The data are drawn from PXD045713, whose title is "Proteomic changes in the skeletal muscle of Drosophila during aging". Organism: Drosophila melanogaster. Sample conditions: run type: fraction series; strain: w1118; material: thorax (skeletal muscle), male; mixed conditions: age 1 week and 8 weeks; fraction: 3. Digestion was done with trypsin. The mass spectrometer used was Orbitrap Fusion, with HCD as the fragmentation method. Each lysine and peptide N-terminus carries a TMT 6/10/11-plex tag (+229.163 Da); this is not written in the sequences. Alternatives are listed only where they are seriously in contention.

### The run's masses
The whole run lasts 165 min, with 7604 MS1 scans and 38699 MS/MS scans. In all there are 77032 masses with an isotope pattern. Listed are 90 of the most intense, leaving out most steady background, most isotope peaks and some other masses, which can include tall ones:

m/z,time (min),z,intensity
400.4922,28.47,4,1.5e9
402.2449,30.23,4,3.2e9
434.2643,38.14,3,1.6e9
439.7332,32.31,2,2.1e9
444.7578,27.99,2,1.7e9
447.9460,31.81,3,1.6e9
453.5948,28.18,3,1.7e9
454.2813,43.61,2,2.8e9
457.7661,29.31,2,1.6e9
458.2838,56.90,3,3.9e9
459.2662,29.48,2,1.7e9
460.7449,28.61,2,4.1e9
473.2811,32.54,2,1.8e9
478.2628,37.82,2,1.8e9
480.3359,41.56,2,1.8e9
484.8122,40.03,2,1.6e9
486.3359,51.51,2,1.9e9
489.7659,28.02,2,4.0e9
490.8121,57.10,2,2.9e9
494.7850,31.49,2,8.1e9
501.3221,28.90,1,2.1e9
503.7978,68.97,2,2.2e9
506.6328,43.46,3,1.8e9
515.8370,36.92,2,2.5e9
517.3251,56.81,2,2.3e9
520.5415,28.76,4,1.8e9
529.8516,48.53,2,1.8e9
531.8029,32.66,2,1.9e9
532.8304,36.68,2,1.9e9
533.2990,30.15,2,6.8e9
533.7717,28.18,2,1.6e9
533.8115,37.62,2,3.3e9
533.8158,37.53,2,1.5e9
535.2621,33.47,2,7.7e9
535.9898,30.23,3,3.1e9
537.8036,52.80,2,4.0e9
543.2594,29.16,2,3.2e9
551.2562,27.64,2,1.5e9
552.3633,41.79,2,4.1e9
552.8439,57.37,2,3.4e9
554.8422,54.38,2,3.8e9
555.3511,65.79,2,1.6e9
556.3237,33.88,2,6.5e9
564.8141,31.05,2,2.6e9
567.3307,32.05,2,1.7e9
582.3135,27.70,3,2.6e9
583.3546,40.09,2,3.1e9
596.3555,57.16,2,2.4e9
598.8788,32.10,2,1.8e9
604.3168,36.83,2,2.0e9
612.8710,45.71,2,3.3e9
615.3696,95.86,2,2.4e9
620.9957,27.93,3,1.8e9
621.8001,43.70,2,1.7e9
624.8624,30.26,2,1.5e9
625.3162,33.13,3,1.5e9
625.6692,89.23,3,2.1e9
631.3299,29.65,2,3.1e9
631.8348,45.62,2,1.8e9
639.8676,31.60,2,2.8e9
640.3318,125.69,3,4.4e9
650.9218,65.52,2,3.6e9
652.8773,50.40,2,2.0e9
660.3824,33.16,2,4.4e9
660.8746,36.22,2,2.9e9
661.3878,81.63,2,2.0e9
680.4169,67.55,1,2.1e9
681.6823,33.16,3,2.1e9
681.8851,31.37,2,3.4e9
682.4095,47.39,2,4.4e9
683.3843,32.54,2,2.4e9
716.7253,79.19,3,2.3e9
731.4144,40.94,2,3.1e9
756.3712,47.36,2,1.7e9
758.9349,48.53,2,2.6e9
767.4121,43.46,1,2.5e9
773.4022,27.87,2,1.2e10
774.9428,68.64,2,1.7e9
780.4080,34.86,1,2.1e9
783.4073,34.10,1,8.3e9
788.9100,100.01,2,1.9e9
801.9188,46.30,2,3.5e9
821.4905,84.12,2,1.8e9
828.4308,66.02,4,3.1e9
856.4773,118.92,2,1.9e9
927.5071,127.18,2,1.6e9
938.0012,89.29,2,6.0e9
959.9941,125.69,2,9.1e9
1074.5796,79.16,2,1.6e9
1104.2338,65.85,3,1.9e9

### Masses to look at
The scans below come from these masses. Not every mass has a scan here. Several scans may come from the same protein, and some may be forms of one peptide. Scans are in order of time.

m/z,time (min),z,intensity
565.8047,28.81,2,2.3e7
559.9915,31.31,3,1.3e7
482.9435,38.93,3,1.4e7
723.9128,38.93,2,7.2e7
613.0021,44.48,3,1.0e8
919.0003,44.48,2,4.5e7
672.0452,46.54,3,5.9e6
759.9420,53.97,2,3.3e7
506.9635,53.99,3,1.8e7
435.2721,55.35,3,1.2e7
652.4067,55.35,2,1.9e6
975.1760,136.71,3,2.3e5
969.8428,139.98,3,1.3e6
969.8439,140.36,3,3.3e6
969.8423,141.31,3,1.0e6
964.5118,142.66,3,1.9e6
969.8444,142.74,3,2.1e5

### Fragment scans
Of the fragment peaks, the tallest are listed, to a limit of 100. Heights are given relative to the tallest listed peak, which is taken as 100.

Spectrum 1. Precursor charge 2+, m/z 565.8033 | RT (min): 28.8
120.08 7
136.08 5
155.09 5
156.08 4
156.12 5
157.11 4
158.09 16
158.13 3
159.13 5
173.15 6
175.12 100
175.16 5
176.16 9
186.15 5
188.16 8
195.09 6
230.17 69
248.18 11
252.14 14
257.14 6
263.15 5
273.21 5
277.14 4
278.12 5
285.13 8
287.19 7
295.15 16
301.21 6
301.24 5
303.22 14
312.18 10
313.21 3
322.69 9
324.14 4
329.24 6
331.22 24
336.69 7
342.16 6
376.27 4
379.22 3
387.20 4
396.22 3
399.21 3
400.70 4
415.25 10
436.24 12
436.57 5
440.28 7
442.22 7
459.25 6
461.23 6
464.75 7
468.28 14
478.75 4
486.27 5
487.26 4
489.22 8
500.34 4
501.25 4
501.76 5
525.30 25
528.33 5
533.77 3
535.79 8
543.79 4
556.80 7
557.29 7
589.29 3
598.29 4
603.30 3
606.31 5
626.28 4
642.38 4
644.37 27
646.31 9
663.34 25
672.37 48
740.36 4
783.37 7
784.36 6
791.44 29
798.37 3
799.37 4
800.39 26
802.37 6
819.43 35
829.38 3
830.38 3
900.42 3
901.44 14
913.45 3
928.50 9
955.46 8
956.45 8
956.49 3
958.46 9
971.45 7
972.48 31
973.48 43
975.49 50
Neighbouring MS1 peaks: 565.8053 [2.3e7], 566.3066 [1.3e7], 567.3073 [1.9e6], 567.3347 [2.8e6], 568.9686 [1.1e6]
Assignment: THGFFHR
How sure: confident, 99%
Runners-up: none close
Source protein: Stretchin-Mlck, isoform U (Strn-Mlck, A0A0B4KG35)
Peak labels: {"120.08": "Imm-F", "157.11": "y1-H2O", "158.09": "y1-NH3", "175.12": "y1", "195.09": "internal HG", "230.17": "cleaved tag", "257.14": "internal FH-CO", "285.13": "internal FH", "295.15": "y2-NH3", "303.22": "a1", "312.18": "y2", "331.22": "b1", "336.69": "b4 2+", "342.16": "internal HGF", "400.70": "y6 2+", "440.28": "a2", "442.22": "y3-NH3", "459.25": "y3", "468.28": "b2", "478.75": "b6 2+", "489.22": "internal HGFF", "525.30": "b3", "556.80": "precursor-H2O 2+", "557.29": "precursor-NH3 2+", "589.29": "y4-NH3", "606.31": "y4", "644.37": "a4", "646.31": "y5-NH3", "663.34": "y5", "672.37": "b4", "783.37": "y6-NH3", "791.44": "a5", "800.39": "y6", "819.43": "b5", "928.50": "a6", "956.49": "b6"}

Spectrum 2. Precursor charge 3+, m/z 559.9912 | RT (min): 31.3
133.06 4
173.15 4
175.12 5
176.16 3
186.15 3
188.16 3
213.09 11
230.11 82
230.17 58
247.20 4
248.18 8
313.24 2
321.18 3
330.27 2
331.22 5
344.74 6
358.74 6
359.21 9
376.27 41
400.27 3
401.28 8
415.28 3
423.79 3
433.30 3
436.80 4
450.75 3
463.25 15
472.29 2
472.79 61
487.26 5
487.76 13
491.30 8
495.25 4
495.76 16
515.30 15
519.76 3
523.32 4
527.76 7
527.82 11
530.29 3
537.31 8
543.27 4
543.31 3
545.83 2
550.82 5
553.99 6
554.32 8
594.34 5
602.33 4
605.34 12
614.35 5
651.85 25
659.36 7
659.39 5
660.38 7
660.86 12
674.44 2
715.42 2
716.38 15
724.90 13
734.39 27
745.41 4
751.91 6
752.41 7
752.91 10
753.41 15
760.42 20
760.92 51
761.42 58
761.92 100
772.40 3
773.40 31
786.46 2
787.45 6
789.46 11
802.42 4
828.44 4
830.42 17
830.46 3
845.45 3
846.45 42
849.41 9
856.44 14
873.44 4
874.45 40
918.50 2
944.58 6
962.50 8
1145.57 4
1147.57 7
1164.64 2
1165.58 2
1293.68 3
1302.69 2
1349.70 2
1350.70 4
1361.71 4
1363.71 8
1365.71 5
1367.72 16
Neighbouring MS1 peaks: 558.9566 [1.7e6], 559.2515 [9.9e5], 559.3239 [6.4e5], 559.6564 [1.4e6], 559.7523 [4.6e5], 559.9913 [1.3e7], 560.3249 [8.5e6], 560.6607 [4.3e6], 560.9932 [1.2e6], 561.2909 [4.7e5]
Assignment: EKLDENDK
How sure: confident, 99%
Runners-up: none close
Source protein: Stretchin-Mlck, isoform U (Strn-Mlck, A0A0B4KG35)
Peak labels: {"230.17": "cleaved tag", "331.22": "a1", "358.74": "b2 2+", "359.21": "b1", "376.27": "y1", "415.28": "b3 2+", "472.79": "b4 2+", "491.30": "y2", "537.31": "b5 2+", "553.99": "precursor-H2O 3+", "554.32": "precursor-NH3 3+", "594.34": "b6 2+", "605.34": "y3", "651.85": "b7 2+", "660.38": "y7 2+", "715.42": "internal KLDE", "716.38": "y4-H2O", "734.39": "y4", "849.41": "y5", "944.58": "b4", "962.50": "y6", "1302.69": "b7"}

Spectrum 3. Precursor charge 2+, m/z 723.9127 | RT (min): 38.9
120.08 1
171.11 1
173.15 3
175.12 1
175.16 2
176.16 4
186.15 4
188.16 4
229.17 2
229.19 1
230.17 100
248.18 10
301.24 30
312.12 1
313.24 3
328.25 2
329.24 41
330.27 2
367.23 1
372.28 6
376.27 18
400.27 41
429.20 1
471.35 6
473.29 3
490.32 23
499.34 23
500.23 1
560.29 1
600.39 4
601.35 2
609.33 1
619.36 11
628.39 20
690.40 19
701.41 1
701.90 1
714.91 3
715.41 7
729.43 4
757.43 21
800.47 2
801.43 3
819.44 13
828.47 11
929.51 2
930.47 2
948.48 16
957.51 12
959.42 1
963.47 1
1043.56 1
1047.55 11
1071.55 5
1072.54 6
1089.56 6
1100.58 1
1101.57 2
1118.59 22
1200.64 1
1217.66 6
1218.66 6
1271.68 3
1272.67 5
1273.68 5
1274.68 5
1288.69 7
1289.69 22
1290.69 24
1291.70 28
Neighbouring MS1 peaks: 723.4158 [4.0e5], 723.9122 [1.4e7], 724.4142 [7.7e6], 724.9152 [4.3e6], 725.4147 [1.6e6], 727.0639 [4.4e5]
Assignment: VAVEEAENK
How sure: confident, 99%
Runners-up: none close
Source protein: Stretchin-Mlck, isoform U (Strn-Mlck, A0A0B4KG35)
Peak labels: {"171.11": "internal AV", "230.17": "cleaved tag", "301.24": "a1", "329.24": "b1", "372.28": "a2", "376.27": "y1", "400.27": "b2", "429.20": "internal AVEE", "471.35": "a3", "473.29": "y2-NH3", "490.32": "y2", "499.34": "b3", "600.39": "a4", "601.35": "y3-H2O", "619.36": "y3", "628.39": "b4", "690.40": "y4", "714.91": "precursor-H2O 2+", "729.43": "a5", "757.43": "b5", "800.47": "a6", "801.43": "y5-H2O", "819.44": "y5", "828.47": "b6", "929.51": "a7", "930.47": "y6-H2O", "948.48": "y6", "957.51": "b7", "1043.56": "a8", "1047.55": "y7", "1071.55": "b8", "1100.58": "y8-H2O", "1101.57": "y8-NH3", "1118.59": "y8"}

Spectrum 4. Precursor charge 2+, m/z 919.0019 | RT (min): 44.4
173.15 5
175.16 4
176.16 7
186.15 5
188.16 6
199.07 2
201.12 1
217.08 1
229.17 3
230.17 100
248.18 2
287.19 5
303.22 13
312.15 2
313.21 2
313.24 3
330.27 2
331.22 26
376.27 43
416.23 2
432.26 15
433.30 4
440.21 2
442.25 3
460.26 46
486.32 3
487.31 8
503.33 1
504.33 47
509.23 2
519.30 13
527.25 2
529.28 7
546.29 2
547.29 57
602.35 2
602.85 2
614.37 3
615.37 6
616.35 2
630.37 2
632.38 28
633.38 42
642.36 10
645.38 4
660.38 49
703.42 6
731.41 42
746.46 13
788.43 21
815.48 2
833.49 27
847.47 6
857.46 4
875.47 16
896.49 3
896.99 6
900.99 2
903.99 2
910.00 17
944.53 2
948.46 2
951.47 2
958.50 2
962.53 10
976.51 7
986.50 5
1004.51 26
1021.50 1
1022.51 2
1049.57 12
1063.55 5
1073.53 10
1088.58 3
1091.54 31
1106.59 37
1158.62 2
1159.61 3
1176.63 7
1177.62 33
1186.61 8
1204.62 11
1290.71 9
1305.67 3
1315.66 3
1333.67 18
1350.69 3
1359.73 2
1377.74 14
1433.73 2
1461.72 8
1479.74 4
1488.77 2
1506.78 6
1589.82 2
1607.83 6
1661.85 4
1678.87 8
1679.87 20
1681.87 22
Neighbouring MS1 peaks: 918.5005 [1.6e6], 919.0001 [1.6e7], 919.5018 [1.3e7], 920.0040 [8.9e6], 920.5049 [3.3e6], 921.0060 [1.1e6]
Assignment: TESLAGSESIEQK
How sure: confident, 99%
Runners-up: none close
Source protein: Stretchin-Mlck, isoform U (Strn-Mlck, A0A0B4KG35)
Peak labels: {"199.07": "internal ES-H2O", "201.12": "internal SL", "217.08": "internal ES", "230.17": "cleaved tag", "303.22": "a1", "331.22": "b1", "376.27": "y1", "432.26": "a2", "442.25": "b2-H2O", "460.26": "b2", "486.32": "y2-H2O", "487.31": "y2-NH3", "504.33": "y2", "519.30": "a3", "529.28": "b3-H2O", "547.29": "b3", "615.37": "y3-H2O", "616.35": "y3-NH3", "632.38": "a4", "633.38": "y3", "642.36": "b4-H2O", "660.38": "b4", "703.42": "a5", "731.41": "b5", "746.46": "y4", "788.43": "b6", "815.48": "y5-H2O", "833.49": "y5", "847.47": "a7", "857.46": "b7-H2O", "875.47": "b7", "910.00": "precursor-H2O 2+", "944.53": "y6-H2O", "962.53": "y6", "976.51": "a8", "986.50": "b8-H2O", "1004.51": "b8", "1049.57": "y7", "1063.55": "a9", "1073.53": "b9-H2O", "1088.58": "y8-H2O", "1091.54": "b9", "1106.59": "y8", "1159.61": "y9-H2O", "1176.63": "a10", "1177.62": "y9", "1186.61": "b10-H2O", "1204.62": "b10", "1290.71": "y10", "1305.67": "a11", "1315.66": "b11-H2O", "1333.67": "b11", "1359.73": "y11-H2O", "1377.74": "y11", "1433.73": "a12", "1461.72": "b12", "1488.77": "y12-H2O", "1506.78": "y12"}

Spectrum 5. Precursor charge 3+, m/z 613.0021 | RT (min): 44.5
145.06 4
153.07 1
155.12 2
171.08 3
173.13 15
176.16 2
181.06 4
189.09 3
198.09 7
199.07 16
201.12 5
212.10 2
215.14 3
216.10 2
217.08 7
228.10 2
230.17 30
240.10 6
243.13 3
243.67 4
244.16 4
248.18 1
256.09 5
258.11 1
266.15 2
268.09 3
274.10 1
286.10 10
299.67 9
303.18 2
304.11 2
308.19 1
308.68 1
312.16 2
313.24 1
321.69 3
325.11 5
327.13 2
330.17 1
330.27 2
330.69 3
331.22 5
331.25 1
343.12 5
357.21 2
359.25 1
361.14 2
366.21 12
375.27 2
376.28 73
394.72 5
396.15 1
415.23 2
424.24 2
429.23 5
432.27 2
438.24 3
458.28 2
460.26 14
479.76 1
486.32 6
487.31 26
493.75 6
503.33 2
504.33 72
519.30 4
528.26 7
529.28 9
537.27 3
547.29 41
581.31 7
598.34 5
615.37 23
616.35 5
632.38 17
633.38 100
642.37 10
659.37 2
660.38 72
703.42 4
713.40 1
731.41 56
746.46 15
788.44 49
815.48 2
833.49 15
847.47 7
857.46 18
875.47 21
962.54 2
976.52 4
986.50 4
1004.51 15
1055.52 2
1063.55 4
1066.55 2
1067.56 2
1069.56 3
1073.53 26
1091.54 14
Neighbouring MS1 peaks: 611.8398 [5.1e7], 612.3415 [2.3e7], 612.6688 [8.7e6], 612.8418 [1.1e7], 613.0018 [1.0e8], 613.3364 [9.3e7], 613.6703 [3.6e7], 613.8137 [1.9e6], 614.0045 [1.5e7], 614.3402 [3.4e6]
Same neutral mass as scan 4, at another charge and at about the same time. Recurring here: that scan's b8, b9, y1, y2, y3, y4, y5 and y6.
Assignment: TESLAGSESIEQK
How sure: confident, 99%
Runners-up: none close
Source protein: Stretchin-Mlck, isoform U (Strn-Mlck, A0A0B4KG35)
Peak labels: {"145.06": "internal GS", "173.13": "internal SL-CO", "189.09": "internal ES-CO", "198.09": "internal AGS-H2O", "199.07": "internal ES-H2O", "201.12": "internal SL", "215.14": "internal IE-CO", "216.10": "internal AGS", "217.08": "internal ES", "230.17": "cleaved tag", "240.10": "internal EQ-H2O", "243.13": "internal IE", "244.16": "y2-NH3 2+", "256.09": "internal GSE-H2O", "258.11": "internal EQ", "274.10": "internal GSE", "286.10": "internal SES-H2O", "304.11": "internal SES", "308.19": "y3-H2O 2+", "308.68": "y3-NH3 2+", "312.16": "internal ESL-H2O", "330.17": "internal ESL", "331.22": "b1", "359.25": "y1-NH3", "361.14": "internal GSES", "376.28": "y1", "432.27": "a2", "460.26": "b2", "486.32": "y2-H2O", "487.31": "y2-NH3", "504.33": "y2", "519.30": "a3", "529.28": "b3-H2O", "547.29": "b3", "615.37": "y3-H2O", "616.35": "y3-NH3", "632.38": "a4", "633.38": "y3", "642.37": "b4-H2O", "660.38": "b4", "703.42": "a5", "713.40": "b5-H2O", "731.41": "b5", "746.46": "y4", "788.44": "b6", "815.48": "y5-H2O", "833.49": "y5", "847.47": "a7", "857.46": "b7-H2O", "875.47": "b7", "962.54": "y6", "976.52": "a8", "986.50": "b8-H2O", "1004.51": "b8", "1063.55": "a9", "1073.53": "b9-H2O", "1091.54": "b9"}

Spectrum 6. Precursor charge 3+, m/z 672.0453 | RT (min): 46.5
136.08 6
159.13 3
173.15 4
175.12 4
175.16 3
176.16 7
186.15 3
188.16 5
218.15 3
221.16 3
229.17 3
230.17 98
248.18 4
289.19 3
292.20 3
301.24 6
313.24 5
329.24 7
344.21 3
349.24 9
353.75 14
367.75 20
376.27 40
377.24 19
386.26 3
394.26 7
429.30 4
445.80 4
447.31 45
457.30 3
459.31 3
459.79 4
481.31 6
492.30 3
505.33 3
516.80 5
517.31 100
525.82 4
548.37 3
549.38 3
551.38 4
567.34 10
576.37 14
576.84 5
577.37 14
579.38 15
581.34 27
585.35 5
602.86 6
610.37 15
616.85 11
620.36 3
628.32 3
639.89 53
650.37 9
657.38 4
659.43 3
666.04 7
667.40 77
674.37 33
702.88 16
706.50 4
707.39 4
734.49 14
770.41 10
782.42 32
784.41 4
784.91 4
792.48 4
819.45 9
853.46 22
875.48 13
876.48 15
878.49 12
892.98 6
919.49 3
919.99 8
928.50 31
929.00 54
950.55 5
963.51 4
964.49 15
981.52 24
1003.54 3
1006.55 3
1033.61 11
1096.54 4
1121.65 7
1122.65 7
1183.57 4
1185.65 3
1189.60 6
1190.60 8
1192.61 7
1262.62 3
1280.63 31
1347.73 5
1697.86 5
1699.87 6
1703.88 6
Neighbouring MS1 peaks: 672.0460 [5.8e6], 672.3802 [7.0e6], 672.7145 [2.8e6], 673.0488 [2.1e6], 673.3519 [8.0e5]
Assignment: FKPSDQADGYAK
How sure: confident, 99%
Runners-up: none close
Source protein: Stretchin-Mlck, isoform U (Strn-Mlck, A0A0B4KG35)
Peak labels: {"136.08": "Imm-Y", "230.17": "cleaved tag", "349.24": "a1", "367.75": "b2 2+", "376.27": "y1", "377.24": "b1", "429.30": "y2-H2O", "447.31": "y2", "459.79": "b4 2+", "517.31": "b5 2+", "581.34": "b6 2+", "610.37": "y3", "616.85": "b7 2+", "650.37": "y4-NH3", "657.38": "internal KPSD", "666.04": "precursor-H2O 3+", "667.40": "y4", "674.37": "b8 2+", "702.88": "b9 2+", "706.50": "a2", "734.49": "b2", "782.42": "y5", "784.41": "b10 2+", "784.91": "b10 2+ iso1", "819.45": "y11 2+", "853.46": "y6", "963.51": "y7-H2O", "964.49": "y7-NH3", "981.52": "y7", "1033.61": "b5", "1096.54": "y8", "1183.57": "y9", "1262.62": "y10-H2O", "1280.63": "y10", "1347.73": "b8"}

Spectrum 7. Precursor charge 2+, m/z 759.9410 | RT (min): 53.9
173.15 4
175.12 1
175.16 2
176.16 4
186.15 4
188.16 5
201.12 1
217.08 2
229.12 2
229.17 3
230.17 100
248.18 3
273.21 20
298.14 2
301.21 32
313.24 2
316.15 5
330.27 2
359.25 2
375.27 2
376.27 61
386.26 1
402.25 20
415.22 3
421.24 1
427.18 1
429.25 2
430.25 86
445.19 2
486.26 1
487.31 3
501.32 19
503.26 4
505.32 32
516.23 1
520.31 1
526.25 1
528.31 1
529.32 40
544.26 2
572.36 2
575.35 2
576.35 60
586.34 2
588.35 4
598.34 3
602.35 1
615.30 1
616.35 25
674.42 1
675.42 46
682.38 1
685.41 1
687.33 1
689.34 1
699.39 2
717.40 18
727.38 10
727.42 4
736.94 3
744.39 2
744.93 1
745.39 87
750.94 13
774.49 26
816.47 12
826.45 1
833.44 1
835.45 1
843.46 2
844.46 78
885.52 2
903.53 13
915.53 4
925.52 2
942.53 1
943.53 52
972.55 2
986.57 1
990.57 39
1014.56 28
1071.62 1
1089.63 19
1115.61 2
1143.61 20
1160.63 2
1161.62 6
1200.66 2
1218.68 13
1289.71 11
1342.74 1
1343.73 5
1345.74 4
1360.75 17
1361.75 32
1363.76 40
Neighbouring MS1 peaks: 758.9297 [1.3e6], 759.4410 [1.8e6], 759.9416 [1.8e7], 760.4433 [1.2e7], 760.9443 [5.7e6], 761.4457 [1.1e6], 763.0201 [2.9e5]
Assignment: AEVSEVVAEK
How sure: confident, 99%
Runners-up: none close
Source protein: Stretchin-Mlck, isoform U (Strn-Mlck, A0A0B4KG35)
Peak labels: {"201.12": "internal EV-CO", "217.08": "internal SE", "229.12": "internal EV", "230.17": "cleaved tag", "273.21": "a1", "298.14": "internal EVS-H2O", "301.21": "b1", "316.15": "internal EVS", "359.25": "y1-NH3", "376.27": "y1", "402.25": "a2", "415.22": "internal VSEV", "430.25": "b2", "445.19": "internal EVSE", "487.31": "y2-H2O", "501.32": "a3", "505.32": "y2", "529.32": "b3", "576.35": "y3", "588.35": "a4", "598.34": "b4-H2O", "616.35": "b4", "675.42": "y4", "717.40": "a5", "727.38": "b5-H2O", "745.39": "b5", "750.94": "precursor-H2O 2+", "774.49": "y5", "816.47": "a6", "826.45": "b6-H2O", "844.46": "b6", "885.52": "y6-H2O", "903.53": "y6", "915.53": "a7", "925.52": "b7-H2O", "943.53": "b7", "972.55": "y7-H2O", "986.57": "a8", "990.57": "y7", "1014.56": "b8", "1071.62": "y8-H2O", "1089.63": "y8", "1115.61": "a9", "1143.61": "b9", "1200.66": "y9-H2O", "1218.68": "y9"}

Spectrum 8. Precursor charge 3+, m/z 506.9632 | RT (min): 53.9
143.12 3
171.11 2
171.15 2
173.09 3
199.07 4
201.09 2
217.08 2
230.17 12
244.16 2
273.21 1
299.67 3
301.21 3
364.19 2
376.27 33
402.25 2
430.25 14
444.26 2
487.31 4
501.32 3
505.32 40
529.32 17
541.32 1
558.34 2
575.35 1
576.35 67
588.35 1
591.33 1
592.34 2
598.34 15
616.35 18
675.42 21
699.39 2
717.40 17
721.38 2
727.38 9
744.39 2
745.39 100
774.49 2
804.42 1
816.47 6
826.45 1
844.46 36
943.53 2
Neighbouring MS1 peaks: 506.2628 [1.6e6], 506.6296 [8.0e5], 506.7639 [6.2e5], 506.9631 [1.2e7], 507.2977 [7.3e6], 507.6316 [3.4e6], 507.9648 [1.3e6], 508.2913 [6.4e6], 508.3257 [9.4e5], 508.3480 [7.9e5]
The same neutral mass as scan 7, at another charge and at about the same time. Shared peaks include that scan's b5, b6, b7, y1, y2, y3, y4 and y5.
Assignment: AEVSEVVAEK
How sure: confident, 99%
Runners-up: none close
Source protein: Stretchin-Mlck, isoform U (Strn-Mlck, A0A0B4KG35)
Peak labels: {"143.12": "internal VA-CO", "171.11": "internal VA", "173.09": "internal AE-CO", "199.07": "internal SE-H2O", "201.09": "internal AE", "217.08": "internal SE", "230.17": "cleaved tag", "244.16": "y2-H2O 2+", "273.21": "a1", "301.21": "b1", "376.27": "y1", "402.25": "a2", "430.25": "b2", "487.31": "y2-H2O", "501.32": "a3", "505.32": "y2", "529.32": "b3", "558.34": "y3-H2O", "576.35": "y3", "588.35": "a4", "598.34": "b4-H2O", "616.35": "b4", "675.42": "y4", "717.40": "a5", "727.38": "b5-H2O", "745.39": "b5", "774.49": "y5", "816.47": "a6", "826.45": "b6-H2O", "844.46": "b6", "943.53": "b7"}

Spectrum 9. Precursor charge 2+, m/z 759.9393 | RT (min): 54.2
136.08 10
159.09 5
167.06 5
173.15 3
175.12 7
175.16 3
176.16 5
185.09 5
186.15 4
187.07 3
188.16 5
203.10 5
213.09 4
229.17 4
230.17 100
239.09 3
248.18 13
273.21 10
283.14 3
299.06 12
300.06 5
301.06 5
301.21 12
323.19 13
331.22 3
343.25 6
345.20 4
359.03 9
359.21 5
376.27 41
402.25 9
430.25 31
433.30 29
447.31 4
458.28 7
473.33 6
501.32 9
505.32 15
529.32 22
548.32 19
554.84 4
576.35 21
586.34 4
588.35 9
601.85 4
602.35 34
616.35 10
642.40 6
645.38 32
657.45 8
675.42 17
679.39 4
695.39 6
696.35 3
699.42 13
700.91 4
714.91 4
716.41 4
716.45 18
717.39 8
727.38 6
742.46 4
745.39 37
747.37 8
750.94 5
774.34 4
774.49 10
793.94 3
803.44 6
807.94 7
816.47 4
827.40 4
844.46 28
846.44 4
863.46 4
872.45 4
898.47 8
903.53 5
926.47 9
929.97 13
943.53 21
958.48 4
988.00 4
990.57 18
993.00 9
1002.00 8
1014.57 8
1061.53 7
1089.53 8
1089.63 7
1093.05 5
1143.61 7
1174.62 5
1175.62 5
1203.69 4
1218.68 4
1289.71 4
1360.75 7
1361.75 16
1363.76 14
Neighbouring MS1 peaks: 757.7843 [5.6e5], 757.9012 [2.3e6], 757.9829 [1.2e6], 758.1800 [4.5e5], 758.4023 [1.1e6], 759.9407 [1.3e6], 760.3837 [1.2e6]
The same precursor as scan 7 and at about the same time. Shared peaks include scan 7's y2, y3, y4, y5, y6, y7, y8 and y9.
Assignment: AEVSEVVAEK
How sure: confident, 99%
Runners-up: none close
Source protein: Stretchin-Mlck, isoform U (Strn-Mlck, A0A0B4KG35)
Peak labels: {"230.17": "cleaved tag", "273.21": "a1", "301.21": "b1", "376.27": "y1", "402.25": "a2", "430.25": "b2", "501.32": "a3", "505.32": "y2", "529.32": "b3", "576.35": "y3", "588.35": "a4", "616.35": "b4", "675.42": "y4", "717.39": "a5", "727.38": "b5-H2O", "745.39": "b5", "750.94": "precursor-H2O 2+", "774.49": "y5", "816.47": "a6", "844.46": "b6", "903.53": "y6", "943.53": "b7", "990.57": "y7", "1014.57": "b8", "1089.63": "y8", "1143.61": "b9", "1218.68": "y9"}

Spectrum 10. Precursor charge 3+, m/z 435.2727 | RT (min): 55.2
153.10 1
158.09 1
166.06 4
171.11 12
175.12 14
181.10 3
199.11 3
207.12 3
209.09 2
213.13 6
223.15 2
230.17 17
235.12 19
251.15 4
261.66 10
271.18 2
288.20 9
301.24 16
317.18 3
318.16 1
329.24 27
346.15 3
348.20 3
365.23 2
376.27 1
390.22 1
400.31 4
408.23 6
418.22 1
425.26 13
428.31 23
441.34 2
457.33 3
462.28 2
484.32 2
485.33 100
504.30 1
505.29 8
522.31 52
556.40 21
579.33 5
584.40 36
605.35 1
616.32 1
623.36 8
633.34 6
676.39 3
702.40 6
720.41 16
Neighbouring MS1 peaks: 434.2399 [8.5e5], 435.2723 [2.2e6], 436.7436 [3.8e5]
Assignment: VVGVPTPHLR
How sure: confident, 99%
Runners-up: none close
Source protein: Stretchin-Mlck, isoform U (Strn-Mlck, A0A0B4KG35)
Peak labels: {"158.09": "y1-NH3", "171.11": "internal PT-CO", "175.12": "y1", "181.10": "internal PT-H2O", "199.11": "internal PT", "207.12": "internal PH-CO", "213.13": "y3 2+", "223.15": "internal HL-CO", "230.17": "cleaved tag", "235.12": "internal PH", "251.15": "internal HL", "261.66": "y4 2+", "271.18": "y2-NH3", "288.20": "y2", "301.24": "a1", "329.24": "b1", "348.20": "internal PHL", "400.31": "a2", "408.23": "y3-NH3", "425.26": "y3", "428.31": "b2", "457.33": "a3", "485.33": "b3", "504.30": "y4-H2O", "505.29": "y4-NH3", "522.31": "y4", "556.40": "a4", "584.40": "b4", "605.35": "y5-H2O", "623.36": "y5", "702.40": "y6-H2O", "720.41": "y6"}

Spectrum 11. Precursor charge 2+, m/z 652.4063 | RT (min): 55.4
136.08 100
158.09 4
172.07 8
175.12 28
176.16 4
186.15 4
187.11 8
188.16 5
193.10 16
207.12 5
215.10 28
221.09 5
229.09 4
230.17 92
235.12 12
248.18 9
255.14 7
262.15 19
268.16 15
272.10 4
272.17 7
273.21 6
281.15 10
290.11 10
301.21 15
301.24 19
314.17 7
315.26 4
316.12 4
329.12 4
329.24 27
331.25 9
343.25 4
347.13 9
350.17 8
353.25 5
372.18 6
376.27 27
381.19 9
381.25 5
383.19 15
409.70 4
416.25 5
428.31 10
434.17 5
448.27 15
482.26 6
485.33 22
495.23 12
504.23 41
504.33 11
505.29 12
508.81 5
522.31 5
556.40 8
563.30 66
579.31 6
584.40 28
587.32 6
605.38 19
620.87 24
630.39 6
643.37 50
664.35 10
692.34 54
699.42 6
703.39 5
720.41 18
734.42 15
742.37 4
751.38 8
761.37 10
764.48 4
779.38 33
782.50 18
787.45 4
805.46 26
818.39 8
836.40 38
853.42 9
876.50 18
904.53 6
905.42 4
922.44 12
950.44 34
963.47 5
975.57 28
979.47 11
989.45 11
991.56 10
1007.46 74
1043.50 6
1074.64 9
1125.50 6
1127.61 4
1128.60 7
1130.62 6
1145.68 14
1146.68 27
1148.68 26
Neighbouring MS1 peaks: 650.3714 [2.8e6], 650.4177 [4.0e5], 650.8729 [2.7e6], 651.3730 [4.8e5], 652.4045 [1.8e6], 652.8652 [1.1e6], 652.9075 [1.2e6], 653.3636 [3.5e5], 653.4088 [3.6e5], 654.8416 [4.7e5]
The same neutral mass as scan 10, at another charge and at about the same time. Shared peaks include that scan's b1, b2, b3, b4, y1, y4 and y6.
Assignment: VVGVPTPHLR
How sure: fairly confident, 90%
Runners-up: none close
Source protein: Stretchin-Mlck, isoform U (Strn-Mlck, A0A0B4KG35)
Peak labels: {"158.09": "y1-NH3", "175.12": "y1", "230.17": "cleaved tag", "301.24": "a1", "329.24": "b1", "428.31": "b2", "485.33": "b3", "505.29": "y4-NH3", "508.81": "b8 2+", "522.31": "y4", "556.40": "a4", "584.40": "b4", "703.39": "y6-NH3", "720.41": "y6", "764.48": "b6-H2O", "782.50": "b6", "876.50": "y8", "975.57": "y9"}

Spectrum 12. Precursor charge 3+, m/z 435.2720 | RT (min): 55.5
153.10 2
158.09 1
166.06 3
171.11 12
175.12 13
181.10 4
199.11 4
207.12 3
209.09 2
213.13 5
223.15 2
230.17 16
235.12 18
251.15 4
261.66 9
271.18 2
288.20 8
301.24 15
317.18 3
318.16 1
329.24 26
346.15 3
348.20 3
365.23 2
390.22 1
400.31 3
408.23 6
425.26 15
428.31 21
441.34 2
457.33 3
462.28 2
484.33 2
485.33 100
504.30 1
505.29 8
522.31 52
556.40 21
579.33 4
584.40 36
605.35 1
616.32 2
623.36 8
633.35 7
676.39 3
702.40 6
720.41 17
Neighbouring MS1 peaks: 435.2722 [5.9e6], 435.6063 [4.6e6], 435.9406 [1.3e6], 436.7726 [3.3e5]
Same precursor as scan 10 and at about the same time. The peaks in common include that scan's y1, y2, y3, y3 2+, y4, y4 2+, y5 and y6.
Assignment: VVGVPTPHLR
How sure: confident, 99%
Runners-up: none close
Source protein: Stretchin-Mlck, isoform U (Strn-Mlck, A0A0B4KG35)
Peak labels: {"158.09": "y1-NH3", "171.11": "internal PT-CO", "175.12": "y1", "181.10": "internal PT-H2O", "199.11": "internal PT", "207.12": "internal PH-CO", "213.13": "y3 2+", "223.15": "internal HL-CO", "230.17": "cleaved tag", "235.12": "internal PH", "251.15": "internal HL", "261.66": "y4 2+", "271.18": "y2-NH3", "288.20": "y2", "301.24": "a1", "329.24": "b1", "348.20": "internal PHL", "400.31": "a2", "408.23": "y3-NH3", "425.26": "y3", "428.31": "b2", "457.33": "a3", "485.33": "b3", "504.30": "y4-H2O", "505.29": "y4-NH3", "522.31": "y4", "556.40": "a4", "584.40": "b4", "605.35": "y5-H2O", "623.36": "y5", "702.40": "y6-H2O", "720.41": "y6"}

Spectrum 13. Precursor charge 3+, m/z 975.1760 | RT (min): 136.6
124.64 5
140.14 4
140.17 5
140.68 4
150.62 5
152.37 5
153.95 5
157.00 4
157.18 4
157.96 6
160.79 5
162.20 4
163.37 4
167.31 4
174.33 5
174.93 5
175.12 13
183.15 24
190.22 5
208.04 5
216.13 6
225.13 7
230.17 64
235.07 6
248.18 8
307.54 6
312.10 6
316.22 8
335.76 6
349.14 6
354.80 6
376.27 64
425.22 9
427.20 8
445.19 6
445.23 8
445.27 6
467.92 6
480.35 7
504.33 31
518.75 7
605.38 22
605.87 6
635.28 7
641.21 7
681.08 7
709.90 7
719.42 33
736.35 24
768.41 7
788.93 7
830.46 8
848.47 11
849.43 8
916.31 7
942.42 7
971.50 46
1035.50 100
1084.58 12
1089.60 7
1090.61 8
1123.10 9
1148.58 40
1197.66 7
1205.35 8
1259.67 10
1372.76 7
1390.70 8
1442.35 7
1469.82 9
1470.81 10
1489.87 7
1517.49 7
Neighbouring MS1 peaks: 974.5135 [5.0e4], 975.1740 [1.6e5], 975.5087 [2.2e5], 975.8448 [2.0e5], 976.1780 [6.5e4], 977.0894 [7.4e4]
Assignment: NM(ox)TGSLADLIEPLSM(ox)LQENTQK
How sure: confident, 99%
Runners-up: none close
Source protein: Stretchin-Mlck, isoform U (Strn-Mlck, A0A0B4KG35)
Peak labels: {"230.17": "cleaved tag", "235.07": "internal SM(ox)", "316.22": "a1", "376.27": "y1", "504.33": "y2", "605.38": "y3", "719.42": "y4", "736.35": "b5", "830.46": "y5-H2O", "848.47": "y5", "849.43": "b6", "971.50": "b8-CH4SO", "1035.50": "b8", "1084.58": "b9-CH4SO", "1089.60": "y7", "1090.61": "y7 iso1", "1148.58": "b9", "1197.66": "b10-CH4SO", "1259.67": "y9-CH4SO", "1372.76": "y10-CH4SO", "1390.70": "b11", "1469.82": "y11-CH4SO", "1470.81": "y11-CH4SO iso1"}

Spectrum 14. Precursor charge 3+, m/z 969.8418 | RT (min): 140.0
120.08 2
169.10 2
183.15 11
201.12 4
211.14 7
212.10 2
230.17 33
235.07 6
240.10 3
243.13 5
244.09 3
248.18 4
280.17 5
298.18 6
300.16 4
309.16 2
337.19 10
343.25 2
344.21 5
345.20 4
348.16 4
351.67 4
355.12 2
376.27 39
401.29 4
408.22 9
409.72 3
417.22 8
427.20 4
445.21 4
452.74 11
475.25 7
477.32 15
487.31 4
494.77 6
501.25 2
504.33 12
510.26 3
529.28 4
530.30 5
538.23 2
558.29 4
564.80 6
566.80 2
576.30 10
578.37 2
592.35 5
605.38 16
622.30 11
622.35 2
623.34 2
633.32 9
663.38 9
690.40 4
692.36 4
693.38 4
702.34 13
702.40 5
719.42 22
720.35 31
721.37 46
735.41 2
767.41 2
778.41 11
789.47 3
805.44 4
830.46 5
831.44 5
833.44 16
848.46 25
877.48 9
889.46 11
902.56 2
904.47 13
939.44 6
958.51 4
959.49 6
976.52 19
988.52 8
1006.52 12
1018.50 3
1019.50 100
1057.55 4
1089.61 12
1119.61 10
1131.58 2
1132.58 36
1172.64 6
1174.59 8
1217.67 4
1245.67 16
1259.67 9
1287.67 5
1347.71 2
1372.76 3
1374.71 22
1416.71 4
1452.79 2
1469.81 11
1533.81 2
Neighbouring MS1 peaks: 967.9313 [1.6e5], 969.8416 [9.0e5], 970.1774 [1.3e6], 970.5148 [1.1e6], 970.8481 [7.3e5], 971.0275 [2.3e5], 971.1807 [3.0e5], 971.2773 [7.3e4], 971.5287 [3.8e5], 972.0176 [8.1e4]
Compared with scan 13, the neutral mass is about 16.00 Da lighter. The peaks in common include scan 13's y1, y2, y3, y4, y5 and y7. Shifted by that mass: scan 13's b5 to 720.35, b6 to 833.44, b8 to 1019.50, b9 to 1132.58, b11 to 1374.71.
Assignment: NMTGSLADLIEPLSM(ox)LQENTQK
How sure: confident, 99%
Runners-up: none close
Source protein: Stretchin-Mlck, isoform U (Strn-Mlck, A0A0B4KG35)
Peak labels: {"183.15": "internal PL-CO", "201.12": "internal SL", "211.14": "internal PL", "230.17": "cleaved tag", "235.07": "internal SM(ox)", "243.13": "internal IE", "244.09": "internal EN", "280.17": "internal PLS-H2O", "298.18": "internal PLS", "300.16": "internal LAD", "344.21": "b1", "348.16": "internal LSM(ox)", "376.27": "y1", "445.21": "internal PLSM(ox)", "475.25": "b2", "487.31": "y2-NH3", "504.33": "y2", "558.29": "b3-H2O", "576.30": "b3", "605.38": "y3", "633.32": "b4", "692.36": "a5", "702.34": "b5-H2O", "702.40": "y4-NH3", "719.42": "y4", "720.35": "b5", "735.41": "y11-CH4SO 2+", "767.41": "y11 2+", "805.44": "a6", "830.46": "y5-H2O", "831.44": "y5-NH3", "833.44": "b6", "848.46": "y5", "904.47": "b7", "958.51": "y6-H2O", "959.49": "y6-NH3", "976.52": "y6", "1019.50": "b8", "1089.61": "y7", "1132.58": "b9", "1172.64": "y8-CH4SO", "1217.67": "a10", "1245.67": "b10", "1259.67": "y9-CH4SO", "1372.76": "y10-CH4SO", "1374.71": "b11", "1469.81": "y11-CH4SO", "1533.81": "y11"}

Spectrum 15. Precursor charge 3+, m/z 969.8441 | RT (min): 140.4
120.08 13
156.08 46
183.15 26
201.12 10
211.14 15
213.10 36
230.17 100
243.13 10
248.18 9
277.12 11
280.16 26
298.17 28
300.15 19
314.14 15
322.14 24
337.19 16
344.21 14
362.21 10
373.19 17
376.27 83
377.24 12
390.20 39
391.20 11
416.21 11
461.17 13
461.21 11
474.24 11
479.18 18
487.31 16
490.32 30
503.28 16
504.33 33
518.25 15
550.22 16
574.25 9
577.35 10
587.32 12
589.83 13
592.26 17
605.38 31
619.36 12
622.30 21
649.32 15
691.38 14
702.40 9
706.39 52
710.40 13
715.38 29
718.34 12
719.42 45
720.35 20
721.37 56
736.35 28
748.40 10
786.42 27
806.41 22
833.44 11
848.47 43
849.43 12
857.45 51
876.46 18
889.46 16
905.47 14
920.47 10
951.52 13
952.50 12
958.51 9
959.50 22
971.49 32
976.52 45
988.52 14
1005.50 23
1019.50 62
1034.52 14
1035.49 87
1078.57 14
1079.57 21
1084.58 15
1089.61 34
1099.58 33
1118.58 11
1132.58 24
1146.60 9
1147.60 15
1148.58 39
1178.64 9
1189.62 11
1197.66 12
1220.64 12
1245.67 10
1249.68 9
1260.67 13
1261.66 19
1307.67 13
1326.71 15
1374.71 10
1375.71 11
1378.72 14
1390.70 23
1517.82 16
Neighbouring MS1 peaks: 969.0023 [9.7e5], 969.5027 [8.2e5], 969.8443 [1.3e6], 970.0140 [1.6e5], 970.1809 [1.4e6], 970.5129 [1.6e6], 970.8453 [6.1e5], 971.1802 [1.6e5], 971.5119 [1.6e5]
The same precursor as scan 14 and at about the same time. A modification may sit on another residue here, which would move the fragments between the two sites. Recurring here: scan 14's b1, y1, y2, y3, y4, y5, y6 and y7.
Assignment: NM(ox)TGSLADLIEPLSMLQENTQK
How sure: confident, 99%
Runners-up: none close
Source protein: Stretchin-Mlck, isoform U (Strn-Mlck, A0A0B4KG35)
Peak labels: {"230.17": "cleaved tag", "280.16": "internal PLS-H2O", "298.17": "internal PLS", "300.15": "internal LAD", "344.21": "b1", "376.27": "y1", "487.31": "y2-NH3", "504.33": "y2", "605.38": "y3", "649.32": "b4", "702.40": "y4-NH3", "718.34": "b5-H2O", "719.42": "y4", "736.35": "b5", "848.47": "y5", "849.43": "b6", "920.47": "b7", "958.51": "y6-H2O", "959.50": "y6-NH3", "971.49": "b8-CH4SO", "976.52": "y6", "1035.49": "b8", "1084.58": "b9-CH4SO", "1089.61": "y7", "1148.58": "b9", "1197.66": "b10-CH4SO", "1220.64": "y8", "1261.66": "b10", "1307.67": "y9", "1326.71": "b11-CH4SO", "1390.70": "b11", "1517.82": "y11"}

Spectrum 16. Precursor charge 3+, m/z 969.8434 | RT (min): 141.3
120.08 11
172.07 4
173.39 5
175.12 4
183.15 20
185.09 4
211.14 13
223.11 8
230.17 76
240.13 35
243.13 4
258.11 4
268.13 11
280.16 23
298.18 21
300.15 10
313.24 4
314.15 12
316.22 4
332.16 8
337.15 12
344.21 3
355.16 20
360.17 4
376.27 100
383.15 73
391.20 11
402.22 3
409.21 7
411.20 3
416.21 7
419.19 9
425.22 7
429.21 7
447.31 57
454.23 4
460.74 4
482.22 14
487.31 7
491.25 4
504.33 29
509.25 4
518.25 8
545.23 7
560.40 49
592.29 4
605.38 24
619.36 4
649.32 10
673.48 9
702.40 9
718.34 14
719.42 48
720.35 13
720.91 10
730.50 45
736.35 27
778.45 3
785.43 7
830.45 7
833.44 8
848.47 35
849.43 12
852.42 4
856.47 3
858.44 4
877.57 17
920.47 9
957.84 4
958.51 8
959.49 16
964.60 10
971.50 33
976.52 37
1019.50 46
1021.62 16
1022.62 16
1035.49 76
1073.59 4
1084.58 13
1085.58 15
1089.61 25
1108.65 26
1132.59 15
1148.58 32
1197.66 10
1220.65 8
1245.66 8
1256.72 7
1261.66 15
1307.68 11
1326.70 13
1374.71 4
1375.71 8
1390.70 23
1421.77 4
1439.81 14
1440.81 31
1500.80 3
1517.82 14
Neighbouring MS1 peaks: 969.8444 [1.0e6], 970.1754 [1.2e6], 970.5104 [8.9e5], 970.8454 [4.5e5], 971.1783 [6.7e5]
Same precursor as scan 15. Shared peaks include that scan's y3, y4, y5, y6, y7, y8, y9 and y11.
Assignment: NM(ox)TGSLADLIEPLSMLQENTQK
How sure: confident, 99%
Runners-up: none close
Source protein: Stretchin-Mlck, isoform U (Strn-Mlck, A0A0B4KG35)
Peak labels: {"230.17": "cleaved tag", "280.16": "internal PLS-H2O", "298.18": "internal PLS", "300.15": "internal LAD", "316.22": "a1", "332.16": "internal LSM", "344.21": "b1", "376.27": "y1", "429.21": "internal PLSM", "487.31": "y2-NH3", "491.25": "b2", "504.33": "y2", "592.29": "b3", "605.38": "y3", "649.32": "b4", "702.40": "y4-NH3", "718.34": "b5-H2O", "719.42": "y4", "736.35": "b5", "785.43": "b6-CH4SO", "830.45": "y5-H2O", "848.47": "y5", "849.43": "b6", "856.47": "b7-CH4SO", "920.47": "b7", "958.51": "y6-H2O", "959.49": "y6-NH3", "971.50": "b8-CH4SO", "976.52": "y6", "1035.49": "b8", "1084.58": "b9-CH4SO", "1085.58": "b9-CH4SO iso1", "1089.61": "y7", "1148.58": "b9", "1197.66": "b10-CH4SO", "1220.65": "y8", "1261.66": "b10", "1307.68": "y9", "1326.70": "b11-CH4SO", "1390.70": "b11", "1517.82": "y11"}

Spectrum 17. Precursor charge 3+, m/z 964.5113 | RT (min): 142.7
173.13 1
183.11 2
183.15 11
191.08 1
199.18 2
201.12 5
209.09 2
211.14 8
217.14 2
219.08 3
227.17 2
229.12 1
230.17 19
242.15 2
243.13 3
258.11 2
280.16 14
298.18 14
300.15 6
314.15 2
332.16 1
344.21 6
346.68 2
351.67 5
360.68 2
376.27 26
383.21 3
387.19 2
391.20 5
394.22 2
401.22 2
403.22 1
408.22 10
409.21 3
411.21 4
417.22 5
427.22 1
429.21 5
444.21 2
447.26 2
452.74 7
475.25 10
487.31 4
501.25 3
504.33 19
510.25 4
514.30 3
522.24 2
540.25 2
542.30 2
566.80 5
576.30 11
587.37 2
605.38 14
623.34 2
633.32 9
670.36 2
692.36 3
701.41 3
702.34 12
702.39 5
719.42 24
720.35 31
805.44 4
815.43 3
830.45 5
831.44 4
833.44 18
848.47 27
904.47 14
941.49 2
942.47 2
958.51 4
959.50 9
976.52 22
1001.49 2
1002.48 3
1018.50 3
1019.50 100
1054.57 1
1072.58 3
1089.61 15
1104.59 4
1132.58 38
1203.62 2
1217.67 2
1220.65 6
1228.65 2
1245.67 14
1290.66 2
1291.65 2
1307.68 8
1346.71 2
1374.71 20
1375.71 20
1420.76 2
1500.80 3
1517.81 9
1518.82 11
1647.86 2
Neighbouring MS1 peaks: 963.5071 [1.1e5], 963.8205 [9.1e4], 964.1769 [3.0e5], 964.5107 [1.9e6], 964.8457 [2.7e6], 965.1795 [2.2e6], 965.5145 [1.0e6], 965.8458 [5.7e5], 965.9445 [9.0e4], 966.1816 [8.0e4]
Relative to scan 14, the neutral mass is about 15.99 Da lighter. The peaks in common include scan 14's b11, y1, y2, y3, y4, y5, y6 and y7. Shifted by that mass: that scan's y11 to 1517.81.
Assignment: NMTGSLADLIEPLSMLQENTQK
How sure: confident, 99%
Runners-up: none close
Source protein: Stretchin-Mlck, isoform U (Strn-Mlck, A0A0B4KG35)
Peak labels: {"173.13": "internal SL-CO", "183.11": "internal SL-H2O", "183.15": "internal PL-CO", "191.08": "internal SM-CO", "199.18": "internal LI-CO", "201.12": "internal SL", "211.14": "internal PL", "219.08": "internal SM", "227.17": "internal LI", "229.12": "internal DL", "230.17": "cleaved tag", "242.15": "internal LQ", "243.13": "internal IE", "258.11": "internal QE", "280.16": "internal PLS-H2O", "298.18": "internal PLS", "300.15": "internal LAD", "314.15": "internal LSM-H2O", "332.16": "internal LSM", "344.21": "b1", "376.27": "y1", "387.19": "internal SLAD", "427.22": "internal EPLS", "429.21": "internal PLSM", "447.26": "a2", "475.25": "b2", "487.31": "y2-NH3", "504.33": "y2", "542.30": "internal PLSML", "576.30": "b3", "587.37": "y3-H2O", "605.38": "y3", "633.32": "b4", "670.36": "internal PLSMLQ", "692.36": "a5", "701.41": "y4-H2O", "702.34": "b5-H2O", "702.39": "y4-NH3", "719.42": "y4", "720.35": "b5", "805.44": "a6", "815.43": "b6-H2O", "830.45": "y5-H2O", "831.44": "y5-NH3", "833.44": "b6", "848.47": "y5", "904.47": "b7", "958.51": "precursor-H2O 3+", "959.50": "y6-NH3", "976.52": "y6", "1001.49": "b8-H2O", "1002.48": "b8-NH3", "1019.50": "b8", "1072.58": "y7-NH3", "1089.61": "y7", "1104.59": "a9", "1132.58": "b9", "1203.62": "y8-NH3", "1217.67": "a10", "1220.65": "y8", "1228.65": "b10-NH3", "1245.67": "b10", "1290.66": "y9-NH3", "1291.65": "y9-NH3 iso1", "1307.68": "y9", "1346.71": "a11", "1374.71": "b11", "1375.71": "b11 iso1", "1420.76": "y10", "1500.80": "y11-NH3", "1517.81": "y11", "1518.82": "y11 iso1"}

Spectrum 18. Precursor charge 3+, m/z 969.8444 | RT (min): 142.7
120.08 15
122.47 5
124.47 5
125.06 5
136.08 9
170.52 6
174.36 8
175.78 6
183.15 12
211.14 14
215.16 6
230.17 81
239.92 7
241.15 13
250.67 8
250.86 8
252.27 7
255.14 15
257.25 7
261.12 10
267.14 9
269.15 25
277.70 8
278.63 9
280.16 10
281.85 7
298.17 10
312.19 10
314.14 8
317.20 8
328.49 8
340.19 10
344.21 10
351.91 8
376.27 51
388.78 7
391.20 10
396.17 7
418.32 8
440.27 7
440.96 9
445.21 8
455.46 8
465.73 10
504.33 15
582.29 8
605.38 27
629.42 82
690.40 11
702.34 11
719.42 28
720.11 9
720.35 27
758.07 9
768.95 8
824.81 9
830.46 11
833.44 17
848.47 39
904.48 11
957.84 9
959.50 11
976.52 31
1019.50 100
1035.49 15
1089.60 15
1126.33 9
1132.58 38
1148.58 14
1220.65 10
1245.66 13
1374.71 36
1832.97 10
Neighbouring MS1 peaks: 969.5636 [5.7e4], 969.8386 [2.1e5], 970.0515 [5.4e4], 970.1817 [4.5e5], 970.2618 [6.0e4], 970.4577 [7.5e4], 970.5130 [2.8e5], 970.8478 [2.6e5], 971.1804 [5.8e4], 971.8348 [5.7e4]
The same precursor as scan 15, but 2 min later. A modification may sit on another residue here, which would move the fragments between the two sites. Shared peaks include that scan's b1, y1, y2, y3, y4, y5, y6 and y7.
Assignment: NMTGSLADLIEPLSM(ox)LQENTQK
How sure: confident, 98%
Runners-up: none close
Source protein: Stretchin-Mlck, isoform U (Strn-Mlck, A0A0B4KG35)
Peak labels: {"183.15": "internal PL-CO", "211.14": "internal PL", "230.17": "cleaved tag", "280.16": "internal PLS-H2O", "298.17": "internal PLS", "340.19": "internal IEP", "344.21": "b1", "376.27": "y1", "445.21": "internal PLSM(ox)", "504.33": "y2", "605.38": "y3", "702.34": "b5-H2O", "719.42": "y4", "720.35": "b5", "830.46": "y5-H2O", "833.44": "b6", "848.47": "y5", "904.48": "b7", "959.50": "y6-NH3", "976.52": "y6", "1019.50": "b8", "1089.60": "y7", "1132.58": "b9", "1245.66": "b10", "1374.71": "b11"}

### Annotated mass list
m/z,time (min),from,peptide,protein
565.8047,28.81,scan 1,THGFFHR,Strn-Mlck
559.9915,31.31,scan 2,EKLDENDK,Strn-Mlck
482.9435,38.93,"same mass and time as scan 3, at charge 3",VAVEEAENK,Strn-Mlck
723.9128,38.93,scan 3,VAVEEAENK,Strn-Mlck
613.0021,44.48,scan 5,TESLAGSESIEQK,Strn-Mlck
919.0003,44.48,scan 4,TESLAGSESIEQK,Strn-Mlck
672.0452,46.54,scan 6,FKPSDQADGYAK,Strn-Mlck
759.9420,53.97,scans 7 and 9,AEVSEVVAEK,Strn-Mlck
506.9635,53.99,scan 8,AEVSEVVAEK,Strn-Mlck
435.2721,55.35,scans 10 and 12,VVGVPTPHLR,Strn-Mlck
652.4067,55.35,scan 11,VVGVPTPHLR,Strn-Mlck
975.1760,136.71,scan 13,NM(ox)TGSLADLIEPLSM(ox)LQENTQK,Strn-Mlck
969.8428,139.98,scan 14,NMTGSLADLIEPLSM(ox)LQENTQK,Strn-Mlck
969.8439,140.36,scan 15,NM(ox)TGSLADLIEPLSMLQENTQK,Strn-Mlck
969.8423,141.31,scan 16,NM(ox)TGSLADLIEPLSMLQENTQK,Strn-Mlck
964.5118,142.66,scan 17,NMTGSLADLIEPLSMLQENTQK,Strn-Mlck
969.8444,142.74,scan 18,NMTGSLADLIEPLSM(ox)LQENTQK,Strn-Mlck

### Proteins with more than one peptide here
- Scans 1, 2, 3, 4, 5, 6, 7, 8, 9, 10, 11, 12, 13, 14, 15, 16, 17 and 18: 8 peptides of Stretchin-Mlck, isoform U (Strn-Mlck, A0A0B4KG35). These scans cover residues 257-266, 1287-1299, 1465-1486, 2936-2945, 5163-5170, 5931-5942, 5986-5992 and 6630-6638 of its 8255 residues.